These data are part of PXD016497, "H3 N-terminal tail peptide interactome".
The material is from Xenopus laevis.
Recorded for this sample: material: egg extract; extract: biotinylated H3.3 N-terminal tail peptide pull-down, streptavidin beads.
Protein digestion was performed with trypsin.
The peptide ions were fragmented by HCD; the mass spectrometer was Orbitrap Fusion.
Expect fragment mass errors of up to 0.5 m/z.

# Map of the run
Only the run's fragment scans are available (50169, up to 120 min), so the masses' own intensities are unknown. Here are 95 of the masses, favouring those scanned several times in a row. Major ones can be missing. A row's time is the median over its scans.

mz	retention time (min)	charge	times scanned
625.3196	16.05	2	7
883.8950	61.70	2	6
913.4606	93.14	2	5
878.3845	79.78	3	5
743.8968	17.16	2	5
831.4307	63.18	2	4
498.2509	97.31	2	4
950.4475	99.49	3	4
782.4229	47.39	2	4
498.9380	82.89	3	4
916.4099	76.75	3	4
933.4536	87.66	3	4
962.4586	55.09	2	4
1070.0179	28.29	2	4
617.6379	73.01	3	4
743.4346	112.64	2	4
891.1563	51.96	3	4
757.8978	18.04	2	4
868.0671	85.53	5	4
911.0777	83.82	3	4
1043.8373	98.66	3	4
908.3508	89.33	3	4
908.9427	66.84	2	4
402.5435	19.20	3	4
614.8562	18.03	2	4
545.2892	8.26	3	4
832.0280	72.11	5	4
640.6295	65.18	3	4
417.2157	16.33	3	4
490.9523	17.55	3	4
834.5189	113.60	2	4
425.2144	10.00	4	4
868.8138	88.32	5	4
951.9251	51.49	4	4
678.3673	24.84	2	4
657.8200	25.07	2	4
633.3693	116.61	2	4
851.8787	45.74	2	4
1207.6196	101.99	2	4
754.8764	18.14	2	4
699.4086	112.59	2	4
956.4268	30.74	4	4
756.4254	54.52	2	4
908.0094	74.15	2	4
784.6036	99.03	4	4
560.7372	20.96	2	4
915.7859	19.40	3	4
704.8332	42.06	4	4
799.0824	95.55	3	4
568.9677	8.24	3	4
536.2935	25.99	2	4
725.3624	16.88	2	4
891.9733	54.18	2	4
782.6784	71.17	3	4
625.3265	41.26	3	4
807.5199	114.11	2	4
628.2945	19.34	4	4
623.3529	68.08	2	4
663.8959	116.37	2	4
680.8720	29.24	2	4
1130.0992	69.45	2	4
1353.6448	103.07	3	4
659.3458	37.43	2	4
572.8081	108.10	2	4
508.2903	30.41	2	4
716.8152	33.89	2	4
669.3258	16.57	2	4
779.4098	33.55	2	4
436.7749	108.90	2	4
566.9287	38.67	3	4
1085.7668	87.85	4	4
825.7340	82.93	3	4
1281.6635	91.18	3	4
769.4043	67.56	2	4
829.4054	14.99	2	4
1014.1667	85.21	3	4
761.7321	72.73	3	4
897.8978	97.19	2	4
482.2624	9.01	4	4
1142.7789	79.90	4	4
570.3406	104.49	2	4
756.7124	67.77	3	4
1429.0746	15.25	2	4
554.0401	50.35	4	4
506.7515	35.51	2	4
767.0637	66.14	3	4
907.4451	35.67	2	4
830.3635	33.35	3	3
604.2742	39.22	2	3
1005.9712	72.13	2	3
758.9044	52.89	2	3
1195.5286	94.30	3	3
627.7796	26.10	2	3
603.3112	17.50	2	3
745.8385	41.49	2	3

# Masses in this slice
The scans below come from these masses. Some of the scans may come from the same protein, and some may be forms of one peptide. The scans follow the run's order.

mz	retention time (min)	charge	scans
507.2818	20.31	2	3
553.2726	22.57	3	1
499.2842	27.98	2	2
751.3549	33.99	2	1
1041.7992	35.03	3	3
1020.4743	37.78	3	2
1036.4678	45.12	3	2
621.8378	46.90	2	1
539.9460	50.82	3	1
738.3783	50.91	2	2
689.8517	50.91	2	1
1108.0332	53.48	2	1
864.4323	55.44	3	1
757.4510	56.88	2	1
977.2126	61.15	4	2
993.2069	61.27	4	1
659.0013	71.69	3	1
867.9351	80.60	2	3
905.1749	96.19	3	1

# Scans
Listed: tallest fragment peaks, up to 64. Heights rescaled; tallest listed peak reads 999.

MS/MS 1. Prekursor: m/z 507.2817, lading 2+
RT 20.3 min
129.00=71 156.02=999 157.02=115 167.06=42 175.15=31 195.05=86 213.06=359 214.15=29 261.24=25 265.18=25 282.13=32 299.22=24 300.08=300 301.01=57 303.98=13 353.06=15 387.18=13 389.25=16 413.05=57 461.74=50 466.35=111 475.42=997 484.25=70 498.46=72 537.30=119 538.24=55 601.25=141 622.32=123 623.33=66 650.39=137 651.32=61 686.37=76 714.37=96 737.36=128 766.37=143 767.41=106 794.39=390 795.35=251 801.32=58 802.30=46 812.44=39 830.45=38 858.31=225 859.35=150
Rank 1: RM[Oxidation]LLAISGH
Reliability: 0.99
Alternative assignments: none found
From: Annexin (anxa7.L, Q6DCF9)
Annotation:
129.00 → a1
156.02 → y1
195.05 → y2-H2O
213.06 → y2
282.13 → y3-H2O
299.22 → y6++
300.08 → y3
389.25 → a3
413.05 → y4
484.25 → y5
498.46 → precursor-H2O++
601.25 → b5
686.37 → a6
714.37 → b6
801.32 → b7
830.45 → a8
858.31 → b8
859.35 → b8 isotope

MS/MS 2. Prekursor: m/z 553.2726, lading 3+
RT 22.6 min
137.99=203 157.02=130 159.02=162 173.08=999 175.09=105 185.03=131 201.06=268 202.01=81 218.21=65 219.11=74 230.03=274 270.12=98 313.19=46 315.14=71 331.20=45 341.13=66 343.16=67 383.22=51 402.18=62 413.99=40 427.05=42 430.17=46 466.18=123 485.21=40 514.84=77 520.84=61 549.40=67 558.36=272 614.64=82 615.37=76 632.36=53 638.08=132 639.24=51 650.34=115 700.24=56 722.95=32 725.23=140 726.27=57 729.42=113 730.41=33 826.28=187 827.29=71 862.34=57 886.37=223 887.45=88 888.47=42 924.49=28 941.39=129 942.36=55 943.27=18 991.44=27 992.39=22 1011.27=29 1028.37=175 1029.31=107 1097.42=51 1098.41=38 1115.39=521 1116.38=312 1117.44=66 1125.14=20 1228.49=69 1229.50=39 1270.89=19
Rank 1: SLSAAISSDTSGDYKR
Reliability: 0.99
Alternative assignments: none found
From: Annexin (anxa7.L, Q6DCF9)
Annotation:
157.02 → y1-H2O
173.08 → a2
175.09 → y1
201.06 → b2
270.12 → b3-H2O
341.13 → b4-H2O
402.18 → a5
430.17 → b5
466.18 → y3
514.84 → y9++
558.36 → y10++
614.64 → y11++
650.34 → y12++
725.23 → y6
726.27 → y6 isotope
729.42 → y14++
826.28 → y7
827.29 → y7 isotope
941.39 → y8
942.36 → y8 isotope
1028.37 → y9
1029.31 → y9 isotope
1097.42 → y10-H2O
1115.39 → y10
1116.38 → y10 isotope
1228.49 → y11
1229.50 → y11 isotope

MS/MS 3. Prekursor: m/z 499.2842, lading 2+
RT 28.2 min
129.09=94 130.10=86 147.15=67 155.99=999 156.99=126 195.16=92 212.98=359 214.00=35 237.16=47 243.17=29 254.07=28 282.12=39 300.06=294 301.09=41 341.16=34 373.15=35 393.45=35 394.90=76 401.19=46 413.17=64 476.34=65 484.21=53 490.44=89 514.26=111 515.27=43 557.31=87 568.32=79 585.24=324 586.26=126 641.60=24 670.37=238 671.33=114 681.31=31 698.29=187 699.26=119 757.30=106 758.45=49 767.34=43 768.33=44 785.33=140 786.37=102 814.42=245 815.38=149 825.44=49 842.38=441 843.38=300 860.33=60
Compared with scan 1, the neutral mass is about 16.00 Da lighter. Recurring here: that scan's y1, y2, y3, y4 and y5. Moved by the same mass: that scan's b5 to 585.24, b6 to 698.29, b7 to 785.33, b8 to 842.38.
Rank 1: RMLLAISGH
Reliability: 0.99
Alternative assignments: none found
From: Annexin (anxa7.L, Q6DCF9)
Annotation:
129.09 → a1
155.99 → y1
212.98 → y2
300.06 → y3
373.15 → a3
401.19 → b3
413.17 → y4
484.21 → y5
490.44 → precursor-H2O++
514.26 → b4
515.27 → b4 isotope
557.31 → a5
568.32 → b5-NH3
585.24 → b5
586.26 → b5 isotope
670.37 → a6
681.31 → b6-NH3
698.29 → b6
767.34 → b7-H2O
768.33 → b7-NH3
785.33 → b7
814.42 → a8
825.44 → b8-NH3
842.38 → b8
843.38 → b8 isotope

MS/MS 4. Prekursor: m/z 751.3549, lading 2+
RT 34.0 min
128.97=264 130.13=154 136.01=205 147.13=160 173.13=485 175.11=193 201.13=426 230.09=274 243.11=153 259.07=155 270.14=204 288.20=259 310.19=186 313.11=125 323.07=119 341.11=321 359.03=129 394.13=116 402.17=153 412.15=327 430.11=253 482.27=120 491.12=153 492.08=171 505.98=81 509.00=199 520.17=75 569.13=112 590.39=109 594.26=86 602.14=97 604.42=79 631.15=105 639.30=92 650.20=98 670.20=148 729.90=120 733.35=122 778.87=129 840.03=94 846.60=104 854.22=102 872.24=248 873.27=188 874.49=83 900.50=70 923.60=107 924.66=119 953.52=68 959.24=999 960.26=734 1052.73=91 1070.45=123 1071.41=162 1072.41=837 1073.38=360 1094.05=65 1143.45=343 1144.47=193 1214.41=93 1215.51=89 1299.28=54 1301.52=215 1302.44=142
Compared with scan 2, the neutral mass is about 156.10 Da lighter. Shared peaks include that scan's b2 and b5. Shifted by that mass: that scan's y3 to 310.19 (y2 here), y6 to 569.13 (y5 here), y7 to 670.20 (y6 here), y9 to 872.24 (y8 here), y10 to 959.24 (y9 here).
Rank 1: SLSAAISSDTSGDYK
Reliability: 0.99
Alternative assignments: none found
From: Annexin (anxa7.L, Q6DCF9)
Annotation:
128.97 → y1-H2O
136.01 → imm(Y)
147.13 → y1
173.13 → a2
201.13 → b2
270.14 → b3-H2O
288.20 → b3
310.19 → y2
341.11 → b4-H2O
359.03 → b4
402.17 → a5
412.15 → b5-H2O
430.11 → b5
482.27 → y4
569.13 → y5
670.20 → y6
854.22 → y8-H2O
872.24 → y8
959.24 → y9
960.26 → y9 isotope
1072.41 → y10
1073.38 → y10 isotope
1143.45 → y11
1144.47 → y11 isotope
1214.41 → y12
1215.51 → y12 isotope
1301.52 → y13
1302.44 → y13 isotope

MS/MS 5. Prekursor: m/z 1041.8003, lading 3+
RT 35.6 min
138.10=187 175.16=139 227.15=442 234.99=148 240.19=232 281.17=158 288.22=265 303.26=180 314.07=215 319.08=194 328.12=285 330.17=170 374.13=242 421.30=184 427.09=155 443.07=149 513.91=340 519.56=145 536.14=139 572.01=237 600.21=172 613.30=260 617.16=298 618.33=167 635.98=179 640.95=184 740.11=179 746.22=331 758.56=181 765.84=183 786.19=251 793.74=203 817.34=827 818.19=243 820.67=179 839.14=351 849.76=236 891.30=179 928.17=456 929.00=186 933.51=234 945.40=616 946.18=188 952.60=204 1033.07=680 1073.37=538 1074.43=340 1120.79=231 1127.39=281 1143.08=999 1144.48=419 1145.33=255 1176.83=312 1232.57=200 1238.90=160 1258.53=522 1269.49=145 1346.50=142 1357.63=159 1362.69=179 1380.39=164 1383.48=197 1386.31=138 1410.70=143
Rank 1: LLVSM[Oxidation]C[Trioxidation]QGNRDENQNVNAQQAEQDAQR
Reliability: 0.80
Alternative assignments: none found
From: Annexin (anxa7.L, Q6DCF9), if the peptide is right
Annotation:
175.16 → y1
227.15 → b2
303.26 → y2
374.13 → y3
600.21 → y5-NH3
617.16 → y5
746.22 → y6
817.34 → y7
818.19 → y7 isotope
933.51 → b16++ or y24+++
945.40 → y8
1073.37 → y9
1074.43 → y9 isotope
1143.08 → y20++
1144.48 → y10
1145.33 → y10 isotope
1258.53 → y11
1357.63 → y12

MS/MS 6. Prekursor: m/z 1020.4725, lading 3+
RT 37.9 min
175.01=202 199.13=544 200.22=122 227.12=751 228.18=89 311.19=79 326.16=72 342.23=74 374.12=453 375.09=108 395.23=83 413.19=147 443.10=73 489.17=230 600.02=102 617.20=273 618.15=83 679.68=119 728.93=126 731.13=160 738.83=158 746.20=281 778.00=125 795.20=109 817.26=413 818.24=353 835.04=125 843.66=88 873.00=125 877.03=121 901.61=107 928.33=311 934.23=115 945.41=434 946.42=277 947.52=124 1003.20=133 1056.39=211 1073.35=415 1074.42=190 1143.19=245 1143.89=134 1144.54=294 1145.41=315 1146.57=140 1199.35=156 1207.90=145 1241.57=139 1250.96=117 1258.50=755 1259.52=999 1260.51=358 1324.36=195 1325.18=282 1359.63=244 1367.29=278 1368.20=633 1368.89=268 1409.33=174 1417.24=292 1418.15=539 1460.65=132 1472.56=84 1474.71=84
Rank 1: LLVSMCQGNRDENQNVNAQQAEQDAQR
Reliability: 0.99
Alternative assignments: none found
From: Annexin (anxa7.L, Q6DCF9)
Annotation:
175.01 → y1
199.13 → a2
227.12 → b2
326.16 → b3
374.12 → y3
375.09 → y3 isotope
395.23 → b4-H2O
413.19 → b4
489.17 → y4
617.20 → y5
618.15 → y5 isotope
731.13 → b13++
746.20 → y6
795.20 → b14++
817.26 → y7
901.61 → b16++
928.33 → b9-H2O or y8-NH3
945.41 → y8
1056.39 → y9-NH3
1073.35 → y9
1074.42 → y9 isotope
1143.19 → y20++
1144.54 → y10
1241.57 → y11-NH3
1258.50 → y11
1324.36 → y23++
1417.24 → y25++
1460.65 → b13

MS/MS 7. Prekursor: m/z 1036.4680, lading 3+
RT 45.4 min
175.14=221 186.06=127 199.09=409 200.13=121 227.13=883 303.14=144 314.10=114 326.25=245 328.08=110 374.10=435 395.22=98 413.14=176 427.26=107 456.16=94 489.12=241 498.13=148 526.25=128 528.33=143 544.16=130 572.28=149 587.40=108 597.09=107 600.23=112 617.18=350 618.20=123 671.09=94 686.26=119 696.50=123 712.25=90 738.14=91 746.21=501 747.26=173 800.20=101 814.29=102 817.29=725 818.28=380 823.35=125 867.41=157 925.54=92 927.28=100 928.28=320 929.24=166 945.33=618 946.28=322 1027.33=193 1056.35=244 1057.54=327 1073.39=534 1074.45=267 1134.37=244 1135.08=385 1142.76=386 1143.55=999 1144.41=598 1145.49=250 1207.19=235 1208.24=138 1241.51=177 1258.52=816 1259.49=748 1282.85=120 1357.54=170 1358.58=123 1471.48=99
Against scan 6, the neutral mass is about 47.99 Da heavier. Recurring here: that scan's y5, y6, y7, y8, y9, y10, y11 and y20++. Moved by the same mass, divided by the ion's charge: that scan's b16++ to 925.54.
Rank 1: LLVSMC[Trioxidation]QGNRDENQNVNAQQAEQDAQR
Reliability: 0.90
Alternative assignments: none found
From: Annexin (anxa7.L, Q6DCF9)
Annotation:
175.14 → y1
199.09 → a2
227.13 → b2
303.14 → y2
326.25 → b3
374.10 → y3
395.22 → b4-H2O
413.14 → b4
489.12 → y4
526.25 → b5-H2O
544.16 → b5
600.23 → y5-NH3
617.18 → y5
618.20 → y5 isotope
746.21 → y6
747.26 → y6 isotope
800.20 → y14++ or y7-NH3
817.29 → y7
818.28 → y7 isotope
823.35 → b7
925.54 → b16++
927.28 → y8-H2O
928.28 → y24+++ or y8-NH3
945.33 → y8
946.28 → y8 isotope
1056.35 → y9-NH3
1057.54 → y18++
1073.39 → y9
1074.45 → y9 isotope
1142.76 → y20++
1144.41 → y10
1145.49 → y10 isotope
1207.19 → y21++
1241.51 → y11-NH3
1258.52 → y11
1259.49 → y11 isotope
1282.85 → y22++
1357.54 → y12
1358.58 → y12 isotope
1471.48 → y13

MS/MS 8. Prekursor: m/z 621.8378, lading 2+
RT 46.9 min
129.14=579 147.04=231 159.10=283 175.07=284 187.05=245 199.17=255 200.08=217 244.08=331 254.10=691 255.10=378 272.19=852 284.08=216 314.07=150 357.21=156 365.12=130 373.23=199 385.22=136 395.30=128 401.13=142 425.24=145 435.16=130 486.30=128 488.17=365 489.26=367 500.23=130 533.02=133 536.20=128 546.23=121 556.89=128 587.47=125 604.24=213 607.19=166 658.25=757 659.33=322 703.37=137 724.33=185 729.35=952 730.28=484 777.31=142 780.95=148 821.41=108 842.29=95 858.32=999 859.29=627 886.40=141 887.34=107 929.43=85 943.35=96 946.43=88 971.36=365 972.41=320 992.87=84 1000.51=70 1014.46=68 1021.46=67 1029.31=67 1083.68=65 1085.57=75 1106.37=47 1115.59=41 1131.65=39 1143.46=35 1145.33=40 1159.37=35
Rank 1: ASLLEAGISEPR
Reliability: 0.99
Alternative assignments: none found
From: (E3-independent) E2 ubiquitin-conjugating enzyme (XELAEV_18044094mg, A0A974BYU7)
Annotation:
159.10 → b2
175.07 → y1
244.08 → a3
254.10 → b3-H2O or y2-H2O
272.19 → y2 or b3
357.21 → a4
365.12 → y7++
385.22 → b4
401.13 → y3
486.30 → a5 or y9++
488.17 → y4
658.25 → y6
659.33 → y6 isotope
729.35 → y7
730.28 → y7 isotope
842.29 → b9
858.32 → y8
859.29 → y8 isotope
971.36 → y9

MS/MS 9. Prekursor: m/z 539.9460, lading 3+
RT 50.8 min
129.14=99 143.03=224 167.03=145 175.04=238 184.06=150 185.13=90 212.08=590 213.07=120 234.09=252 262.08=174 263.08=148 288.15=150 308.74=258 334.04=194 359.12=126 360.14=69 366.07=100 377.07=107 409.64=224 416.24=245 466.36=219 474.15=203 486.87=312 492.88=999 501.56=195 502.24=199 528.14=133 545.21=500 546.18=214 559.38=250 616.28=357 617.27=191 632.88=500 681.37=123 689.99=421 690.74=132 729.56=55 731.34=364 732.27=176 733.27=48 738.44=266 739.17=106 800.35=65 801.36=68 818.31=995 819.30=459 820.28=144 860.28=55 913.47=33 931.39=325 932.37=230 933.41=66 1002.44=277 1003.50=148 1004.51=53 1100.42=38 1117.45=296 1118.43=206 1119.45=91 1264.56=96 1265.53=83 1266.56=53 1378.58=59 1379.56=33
Rank 1: AAPNFDALSDAEKLR
Reliability: 0.99
Alternative assignments: none found
From: Annexin (anxa7.L, Q6DCF9)
Annotation:
143.03 → b2
175.04 → y1
212.08 → a3
288.15 → y2
308.74 → y5++ or b6++
366.07 → y6++
409.64 → y7++
416.24 → y3
466.36 → y8++
501.56 → b10++ or y9++
528.14 → b11-H2O++ or y4-NH3
545.21 → y4
546.18 → y4 isotope
559.38 → y10++
616.28 → y5
617.27 → y5 isotope
632.88 → y11++
689.99 → y12++
731.34 → y6
732.27 → y6 isotope
738.44 → y13++
800.35 → b8
801.36 → y7-NH3
818.31 → y7
819.30 → y7 isotope
913.47 → y8-H2O
931.39 → y8
932.37 → y8 isotope
1002.44 → y9 or b10
1100.42 → y10-NH3
1117.45 → y10
1118.43 → y10 isotope
1264.56 → y11
1265.53 → y11 isotope
1378.58 → y12
1379.56 → y12 isotope

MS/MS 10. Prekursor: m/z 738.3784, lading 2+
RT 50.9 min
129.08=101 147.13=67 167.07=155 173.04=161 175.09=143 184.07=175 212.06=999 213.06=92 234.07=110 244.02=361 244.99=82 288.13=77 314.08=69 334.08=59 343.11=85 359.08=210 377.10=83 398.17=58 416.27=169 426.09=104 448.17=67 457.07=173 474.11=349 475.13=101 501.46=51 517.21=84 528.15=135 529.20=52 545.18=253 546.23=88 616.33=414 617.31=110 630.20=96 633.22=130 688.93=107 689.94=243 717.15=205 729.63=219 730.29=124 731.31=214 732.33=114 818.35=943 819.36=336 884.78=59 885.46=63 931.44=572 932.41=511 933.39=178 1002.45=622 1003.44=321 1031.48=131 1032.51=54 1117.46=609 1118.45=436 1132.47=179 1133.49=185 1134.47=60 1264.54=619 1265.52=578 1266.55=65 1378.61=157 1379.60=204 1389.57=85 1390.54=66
Compared with scan 9, the neutral mass is about 142.07 Da lighter. The peaks in common include that scan's y6, y7, y8, y10, y11, y11++, y12 and y12++.
Rank 1: PNFDALSDAEKLR
Reliability: 0.99
Alternative assignments: none found
From: Annexin (anxa7.L, Q6DCF9)
Annotation:
175.09 → y1
184.07 → a2
212.06 → b2
288.13 → y2
359.08 → b3
398.17 → y3-H2O
416.27 → y3
457.07 → b4-NH3
474.11 → b4
475.13 → b4 isotope
517.21 → a5
528.15 → b5-NH3
529.20 → b5-NH3 isotope
545.18 → b5 or y4
616.33 → y5
617.31 → y5 isotope
630.20 → a6
633.22 → y11++
689.94 → y12++
729.63 → precursor-H2O++
730.29 → precursor-NH3++
731.31 → y6
732.33 → y6 isotope
818.35 → y7
819.36 → y7 isotope
931.44 → y8
1002.45 → y9
1003.44 → y9 isotope
1117.46 → y10
1118.45 → y10 isotope
1264.54 → y11
1265.52 → y11 isotope
1378.61 → y12

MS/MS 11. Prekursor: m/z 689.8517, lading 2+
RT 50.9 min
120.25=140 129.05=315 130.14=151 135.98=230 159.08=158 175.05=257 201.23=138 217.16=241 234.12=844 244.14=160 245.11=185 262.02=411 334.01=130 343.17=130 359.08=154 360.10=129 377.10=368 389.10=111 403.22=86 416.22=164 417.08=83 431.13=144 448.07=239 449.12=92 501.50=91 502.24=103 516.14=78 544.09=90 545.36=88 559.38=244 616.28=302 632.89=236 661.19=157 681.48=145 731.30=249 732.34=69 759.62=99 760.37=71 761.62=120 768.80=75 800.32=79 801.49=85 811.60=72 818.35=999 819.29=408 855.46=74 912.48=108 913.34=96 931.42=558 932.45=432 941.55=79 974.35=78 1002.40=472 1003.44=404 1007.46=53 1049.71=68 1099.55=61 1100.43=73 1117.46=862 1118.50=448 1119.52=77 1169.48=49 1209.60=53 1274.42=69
Relative to scan 10, this peptide measures about 97.05 Da lighter. The peaks in common include that scan's y3, y5, y6, y7, y8, y9, y10 and y11++. Shifted by that mass: scan 10's b3 to 262.02 (b2 here), b4 to 377.10 (b3 here).
Rank 1: NFDALSDAEKLR
Reliability: 0.99
Alternative assignments: none found
From: Annexin (anxa7.L, Q6DCF9)
Annotation:
175.05 → y1
234.12 → a2
244.14 → b2-H2O
245.11 → b2-NH3
262.02 → b2
359.08 → b3-H2O
377.10 → b3
416.22 → y3
431.13 → b4-NH3
448.07 → b4
449.12 → b4 isotope
502.24 → y9++
544.09 → b5-NH3
545.36 → y4
559.38 → y10++
616.28 → y5
632.89 → y11++
731.30 → y6
732.34 → y6 isotope
800.32 → y7-H2O
818.35 → y7
819.29 → y7 isotope
931.42 → y8
1002.40 → y9
1099.55 → y10-H2O
1100.43 → y10-NH3
1117.46 → y10
1118.50 → y10 isotope

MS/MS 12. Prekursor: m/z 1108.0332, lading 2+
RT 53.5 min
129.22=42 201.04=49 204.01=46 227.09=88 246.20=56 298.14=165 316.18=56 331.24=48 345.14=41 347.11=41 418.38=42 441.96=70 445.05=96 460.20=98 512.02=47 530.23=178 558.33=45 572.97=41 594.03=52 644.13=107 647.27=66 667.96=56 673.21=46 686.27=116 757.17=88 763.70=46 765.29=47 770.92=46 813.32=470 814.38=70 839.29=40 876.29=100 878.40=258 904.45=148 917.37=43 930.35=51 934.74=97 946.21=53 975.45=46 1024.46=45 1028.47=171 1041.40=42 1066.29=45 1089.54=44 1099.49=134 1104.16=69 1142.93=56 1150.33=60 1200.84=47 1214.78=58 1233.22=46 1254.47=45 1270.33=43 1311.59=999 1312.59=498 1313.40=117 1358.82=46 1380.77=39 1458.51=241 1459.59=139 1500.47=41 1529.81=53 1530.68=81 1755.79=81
Rank 1: IGSSDPEAFPDASQPSVGQVAR
Reliability: 0.99
Alternative assignments: none found
From: (E3-independent) E2 ubiquitin-conjugating enzyme (XELAEV_18044094mg, A0A974BYU7)
Annotation:
246.20 → y2
460.20 → b5
530.23 → y5
647.27 → y13-H2O++
686.27 → b7
757.17 → b8
765.29 → y15++
813.32 → y8
814.38 → y8 isotope
876.29 → a9
878.40 → y17++
904.45 → b9
1028.47 → y10
1099.49 → y11
1311.59 → y13
1312.59 → y13 isotope
1458.51 → y14
1459.59 → y14 isotope
1529.81 → y15
1755.79 → y17

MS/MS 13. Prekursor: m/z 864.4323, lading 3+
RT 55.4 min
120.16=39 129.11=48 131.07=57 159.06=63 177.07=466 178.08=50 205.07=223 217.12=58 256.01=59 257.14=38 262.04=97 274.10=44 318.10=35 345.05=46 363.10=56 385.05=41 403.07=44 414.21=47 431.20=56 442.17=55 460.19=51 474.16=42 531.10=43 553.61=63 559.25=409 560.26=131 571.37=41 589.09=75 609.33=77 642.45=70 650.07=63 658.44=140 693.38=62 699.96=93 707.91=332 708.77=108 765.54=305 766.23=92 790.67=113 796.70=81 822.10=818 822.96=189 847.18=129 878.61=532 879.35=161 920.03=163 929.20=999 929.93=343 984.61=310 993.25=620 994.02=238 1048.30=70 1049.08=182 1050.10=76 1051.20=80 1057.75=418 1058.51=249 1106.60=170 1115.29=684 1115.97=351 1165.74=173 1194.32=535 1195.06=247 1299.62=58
Rank 1: GFGTDEQTIIDVVANRSNDQRQK
Reliability: 0.99
Alternative assignments: none found
From: Annexin (anxa7.L, Q6DCF9)
Annotation:
120.16 → imm(F)
129.11 → y1-H2O
177.07 → a2
205.07 → b2
262.04 → b3
345.05 → b4-H2O
363.10 → b4
414.21 → y3-NH3
431.20 → y3
460.19 → b5-H2O
559.25 → y4
560.26 → y4 isotope
658.44 → y11++
707.91 → y12++
765.54 → y13++
790.67 → y21-H2O+++
796.70 → y21+++
822.10 → y14++
878.61 → y15++
920.03 → y16-H2O++
929.20 → y16++
993.25 → y17++
1057.75 → y18++
1115.29 → y19++
1165.74 → y20++
1194.32 → y21++

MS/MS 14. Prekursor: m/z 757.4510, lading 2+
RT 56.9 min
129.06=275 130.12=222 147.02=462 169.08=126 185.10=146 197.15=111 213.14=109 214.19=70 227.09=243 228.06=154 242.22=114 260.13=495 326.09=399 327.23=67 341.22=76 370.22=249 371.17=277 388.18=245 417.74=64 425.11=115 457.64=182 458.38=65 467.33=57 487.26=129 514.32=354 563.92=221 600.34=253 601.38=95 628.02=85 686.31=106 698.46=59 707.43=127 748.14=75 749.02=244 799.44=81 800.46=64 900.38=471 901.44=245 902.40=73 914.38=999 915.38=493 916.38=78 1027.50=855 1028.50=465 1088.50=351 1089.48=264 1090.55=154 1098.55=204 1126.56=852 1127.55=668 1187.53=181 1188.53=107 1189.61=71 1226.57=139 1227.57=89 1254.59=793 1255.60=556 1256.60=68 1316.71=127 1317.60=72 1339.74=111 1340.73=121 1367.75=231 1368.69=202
Rank 1: IVTRSEIDLVQIK
Reliability: 0.99
Alternative assignments: none found
From: Annexin (anxa7.L, Q6DCF9)
Annotation:
129.06 → y1-H2O
147.02 → y1
185.10 → a2
213.14 → b2
260.13 → y2
370.22 → y3-H2O
371.17 → y3-NH3
388.18 → y3
457.64 → b8++
487.26 → y4
514.32 → b9++
563.92 → b10++
600.34 → y5
601.38 → y5 isotope
628.02 → b11++
686.31 → b6
698.46 → y6-NH3
799.44 → b7
914.38 → b8
915.38 → b8 isotope
1027.50 → b9
1028.50 → b9 isotope
1098.55 → a10
1126.56 → b10
1127.55 → b10 isotope
1254.59 → b11
1255.60 → b11 isotope
1339.74 → a12
1367.75 → b12
1368.69 → b12 isotope

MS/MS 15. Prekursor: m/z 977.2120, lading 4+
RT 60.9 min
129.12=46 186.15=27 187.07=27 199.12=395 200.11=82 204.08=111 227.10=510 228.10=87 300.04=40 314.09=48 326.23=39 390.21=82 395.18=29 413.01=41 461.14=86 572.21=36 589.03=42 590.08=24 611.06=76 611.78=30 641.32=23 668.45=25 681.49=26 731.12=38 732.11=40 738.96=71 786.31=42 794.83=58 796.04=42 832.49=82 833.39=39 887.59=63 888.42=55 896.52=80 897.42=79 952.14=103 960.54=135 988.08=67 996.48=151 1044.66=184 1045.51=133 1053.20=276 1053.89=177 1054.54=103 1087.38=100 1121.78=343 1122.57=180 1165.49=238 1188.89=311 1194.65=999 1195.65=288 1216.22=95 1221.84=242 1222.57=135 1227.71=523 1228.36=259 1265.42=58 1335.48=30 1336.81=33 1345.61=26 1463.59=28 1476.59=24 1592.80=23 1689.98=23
Against scan 6, this peptide measures about 846.42 Da heavier. The peaks in common include that scan's b2, b3, b13++ and b14++. Moved by the same mass: scan 6's y4 to 1335.48 (y12 here), y5 to 1463.59 (y13 here), y6 to 1592.80 (y14 here).
Rank 1: LLVSMCQGNRDENQNVNAQQAEQDAQRLYQAGEGK
Reliability: 0.99
Alternative assignments: none found
From: Annexin (anxa7.L, Q6DCF9)
Annotation:
129.12 → y1-H2O
186.15 → y2-H2O
199.12 → a2
204.08 → y2
227.10 → b2
326.23 → b3
390.21 → y4
395.18 → b4-H2O
461.14 → y5
572.21 → y6-NH3
611.06 → y11++
668.45 → y12++
731.12 → b13++
794.83 → b14++
832.49 → b8 or y15++
896.52 → y16++
960.54 → y17++
996.48 → y18++
1044.66 → y28+++ or y19-NH3++
1053.20 → y19++
1087.38 → y29+++
1121.78 → y30+++ or b20++
1165.49 → y31+++
1194.65 → y32+++
1221.84 → b22++ or y33-NH3+++
1227.71 → y33+++
1335.48 → y12
1463.59 → y13
1592.80 → y14

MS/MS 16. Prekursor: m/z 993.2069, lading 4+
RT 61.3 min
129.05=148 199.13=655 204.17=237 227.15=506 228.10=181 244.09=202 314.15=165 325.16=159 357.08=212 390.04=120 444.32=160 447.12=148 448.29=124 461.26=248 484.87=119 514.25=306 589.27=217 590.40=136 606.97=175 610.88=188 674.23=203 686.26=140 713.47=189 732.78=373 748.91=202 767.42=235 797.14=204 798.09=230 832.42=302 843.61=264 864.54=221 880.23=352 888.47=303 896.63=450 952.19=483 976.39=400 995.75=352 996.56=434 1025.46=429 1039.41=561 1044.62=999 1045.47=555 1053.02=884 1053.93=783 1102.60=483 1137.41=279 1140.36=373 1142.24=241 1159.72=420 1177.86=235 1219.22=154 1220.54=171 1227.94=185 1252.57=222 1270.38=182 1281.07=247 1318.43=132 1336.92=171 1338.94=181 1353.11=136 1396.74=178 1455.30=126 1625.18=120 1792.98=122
Compared with scan 15, this peptide measures about 63.98 Da heavier. Recurring here: scan 15's b2, y2, y4, y5, y11++ and y19++.
Rank 1: LLVSM[Oxidation]C[Trioxidation]QGNRDENQNVNAQQAEQDAQRLYQAGEGK
Reliability: 0.50
Alternative assignments: none found
From: Annexin (anxa7.L, Q6DCF9), if the peptide is right
Annotation:
129.05 → y1-H2O
199.13 → a2
204.17 → y2
227.15 → b2
390.04 → y4
444.32 → y5-NH3
461.26 → y5
589.27 → y6
610.88 → y11++
797.14 → y14++
832.42 → y15++
896.63 → y16++ or b8
995.75 → y18++
1025.46 → y27+++ or b18++
1044.62 → y28+++
1053.02 → y19++
1102.60 → y20++
1159.72 → y21++
1220.54 → y11
1281.07 → y23++
1318.43 → b23++

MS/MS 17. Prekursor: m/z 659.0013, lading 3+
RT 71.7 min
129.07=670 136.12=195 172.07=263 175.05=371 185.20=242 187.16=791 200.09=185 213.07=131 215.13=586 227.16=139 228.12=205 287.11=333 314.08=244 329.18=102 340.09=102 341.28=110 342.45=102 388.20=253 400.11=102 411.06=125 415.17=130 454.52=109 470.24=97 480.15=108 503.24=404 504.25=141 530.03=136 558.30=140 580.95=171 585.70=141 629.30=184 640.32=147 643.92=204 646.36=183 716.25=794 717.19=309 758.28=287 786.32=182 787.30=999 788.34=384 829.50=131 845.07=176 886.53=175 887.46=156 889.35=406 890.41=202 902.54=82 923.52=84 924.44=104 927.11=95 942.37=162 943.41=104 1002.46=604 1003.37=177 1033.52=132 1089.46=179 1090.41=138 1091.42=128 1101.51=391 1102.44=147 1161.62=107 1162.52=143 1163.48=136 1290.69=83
Rank 1: NGDLDAVKEFVAGGVDVNR
Reliability: 0.99
Alternative assignments: none found
From: Myotrophin (mtpn, Q7T0Q1)
Annotation:
172.07 → b2
175.05 → y1
287.11 → b3
388.20 → y3
400.11 → b4
503.24 → y4
504.25 → y4 isotope
716.25 → y7
717.19 → y7 isotope
787.30 → y8
845.07 → y16++
886.53 → y9
902.54 → y17++
924.44 → b9-H2O
942.37 → b9
943.41 → b9 isotope
1033.52 → y10
1089.46 → b10
1090.41 → b10 isotope
1162.52 → y11
1290.69 → y12

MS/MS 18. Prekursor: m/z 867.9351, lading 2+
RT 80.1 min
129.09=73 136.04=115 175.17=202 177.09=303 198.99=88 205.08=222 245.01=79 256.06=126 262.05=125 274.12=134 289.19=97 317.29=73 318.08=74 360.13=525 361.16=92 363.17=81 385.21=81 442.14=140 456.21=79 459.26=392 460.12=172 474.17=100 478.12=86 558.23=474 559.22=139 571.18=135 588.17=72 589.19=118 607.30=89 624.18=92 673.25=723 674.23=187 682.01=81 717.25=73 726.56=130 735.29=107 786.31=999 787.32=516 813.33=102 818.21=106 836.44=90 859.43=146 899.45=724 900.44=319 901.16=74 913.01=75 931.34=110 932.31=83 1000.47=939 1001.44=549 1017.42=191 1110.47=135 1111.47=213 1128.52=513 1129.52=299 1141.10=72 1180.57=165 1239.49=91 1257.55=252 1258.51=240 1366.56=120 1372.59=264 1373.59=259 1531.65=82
Compared with scan 13, the neutral mass is about 856.42 Da lighter. The peaks in common include that scan's b2, b3 and b4.
Rank 1: GFGTDEQTIIDVVANR
Reliability: 0.99
Alternative assignments: none found
From: Annexin (anxa7.L, Q6DCF9)
Annotation:
175.17 → y1
177.09 → a2
205.08 → b2
245.01 → b3-NH3
262.05 → b3
289.19 → y2
360.13 → y3
361.16 → y3 isotope
363.17 → b4
442.14 → y4-NH3
459.26 → y4
478.12 → b5
558.23 → y5
559.22 → y5 isotope
589.19 → b6-H2O
607.30 → b6
673.25 → y6
674.23 → y6 isotope
717.25 → b7-H2O
735.29 → b7
786.31 → y7
787.32 → y7 isotope
818.21 → b8-H2O
899.45 → y8
900.44 → y8 isotope
931.34 → b9-H2O
1000.47 → y9
1001.44 → y9 isotope
1110.47 → y10-H2O
1111.47 → y10-NH3
1128.52 → y10
1129.52 → y10 isotope
1239.49 → y11-H2O
1257.55 → y11
1372.59 → y12
1373.59 → y12 isotope

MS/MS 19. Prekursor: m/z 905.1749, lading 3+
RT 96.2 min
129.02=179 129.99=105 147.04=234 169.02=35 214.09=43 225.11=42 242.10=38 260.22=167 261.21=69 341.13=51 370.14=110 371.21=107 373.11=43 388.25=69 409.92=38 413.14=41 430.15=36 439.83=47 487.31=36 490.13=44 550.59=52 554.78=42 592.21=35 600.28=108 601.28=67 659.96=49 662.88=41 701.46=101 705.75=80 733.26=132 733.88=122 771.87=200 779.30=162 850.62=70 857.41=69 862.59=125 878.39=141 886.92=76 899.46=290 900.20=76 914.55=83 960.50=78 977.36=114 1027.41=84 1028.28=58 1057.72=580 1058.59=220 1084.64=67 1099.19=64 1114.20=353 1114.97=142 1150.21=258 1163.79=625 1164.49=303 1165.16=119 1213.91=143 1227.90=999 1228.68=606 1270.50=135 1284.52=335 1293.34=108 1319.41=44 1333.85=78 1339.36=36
Against scan 14, the neutral mass is about 1199.62 Da heavier. Recurring here: that scan's y1, y2, y3, y4 and y5. Moved by the same mass, divided by the ion's charge: that scan's b8++ to 1057.72 (b20++ here), b9++ to 1114.20 (b21++ here), b10++ to 1163.79 (b22++ here), b11++ to 1227.90 (b23++ here).
Rank 1: GAGTDDSTLIRIIVTRSEIDLVQIK
Reliability: 0.90
Alternative assignments: none found
From: Annexin (anxa7.L, Q6DCF9)
Annotation:
129.02 → b2
147.04 → y1
242.10 → y2-H2O
260.22 → y2
370.14 → y3-H2O
388.25 → y3
487.31 → y4
600.28 → y5
705.75 → b20+++
733.26 → y19+++
771.87 → y20+++
862.59 → y23+++
899.46 → precursor-H2O+++
1027.41 → y9-NH3
1028.28 → y9-NH3 isotope
1057.72 → b20++
1099.19 → y19++
1114.20 → b21++
1163.79 → b22++
1227.90 → b23++
1284.52 → b24++
1293.34 → y23++

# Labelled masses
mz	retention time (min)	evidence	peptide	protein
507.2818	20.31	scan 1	RM[Oxidation]LLAISGH	anxa7.L
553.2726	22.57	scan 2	SLSAAISSDTSGDYKR	anxa7.L
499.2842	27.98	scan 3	RMLLAISGH	anxa7.L
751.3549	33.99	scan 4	SLSAAISSDTSGDYK	anxa7.L
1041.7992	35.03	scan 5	LLVSM[Oxidation]C[Trioxidation]QGNRDENQNVNAQQAEQDAQR (uncertain)	anxa7.L, if the peptide is right
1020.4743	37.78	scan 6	LLVSMCQGNRDENQNVNAQQAEQDAQR	anxa7.L
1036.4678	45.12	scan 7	LLVSMC[Trioxidation]QGNRDENQNVNAQQAEQDAQR	anxa7.L
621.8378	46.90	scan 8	ASLLEAGISEPR	(E3-independent) E2 ubiquitin-conjugating enzyme (A0A974BYU7)
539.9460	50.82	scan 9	AAPNFDALSDAEKLR	anxa7.L
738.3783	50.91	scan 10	PNFDALSDAEKLR	anxa7.L
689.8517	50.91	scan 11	NFDALSDAEKLR	anxa7.L
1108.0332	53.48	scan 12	IGSSDPEAFPDASQPSVGQVAR	(E3-independent) E2 ubiquitin-conjugating enzyme (A0A974BYU7)
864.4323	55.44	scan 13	GFGTDEQTIIDVVANRSNDQRQK	anxa7.L
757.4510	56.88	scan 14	IVTRSEIDLVQIK	anxa7.L
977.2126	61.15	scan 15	LLVSMCQGNRDENQNVNAQQAEQDAQRLYQAGEGK	anxa7.L
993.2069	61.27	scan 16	LLVSM[Oxidation]C[Trioxidation]QGNRDENQNVNAQQAEQDAQRLYQAGEGK (uncertain)	anxa7.L, if the peptide is right
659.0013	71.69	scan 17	NGDLDAVKEFVAGGVDVNR	mtpn
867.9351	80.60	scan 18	GFGTDEQTIIDVVANR	anxa7.L
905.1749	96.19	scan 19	GAGTDDSTLIRIIVTRSEIDLVQIK	anxa7.L

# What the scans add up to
- Scans 1, 2, 3, 4, 6, 7, 9, 10, 11, 13, 14, 15, 18 and 19: 12 peptides of Annexin (anxa7.L, Q6DCF9). These scans cover residues 213-227, 232-254, 354-388, 463-487 and 497-520 of its 520 residues. Scans 5 and 16 may belong here too.
- Scans 8 and 12: 2 peptides of (E3-independent) E2 ubiquitin-conjugating enzyme (XELAEV_18044094mg, A0A974BYU7). These scans cover residues 778-799 and 1396-1407 of its 1415 residues.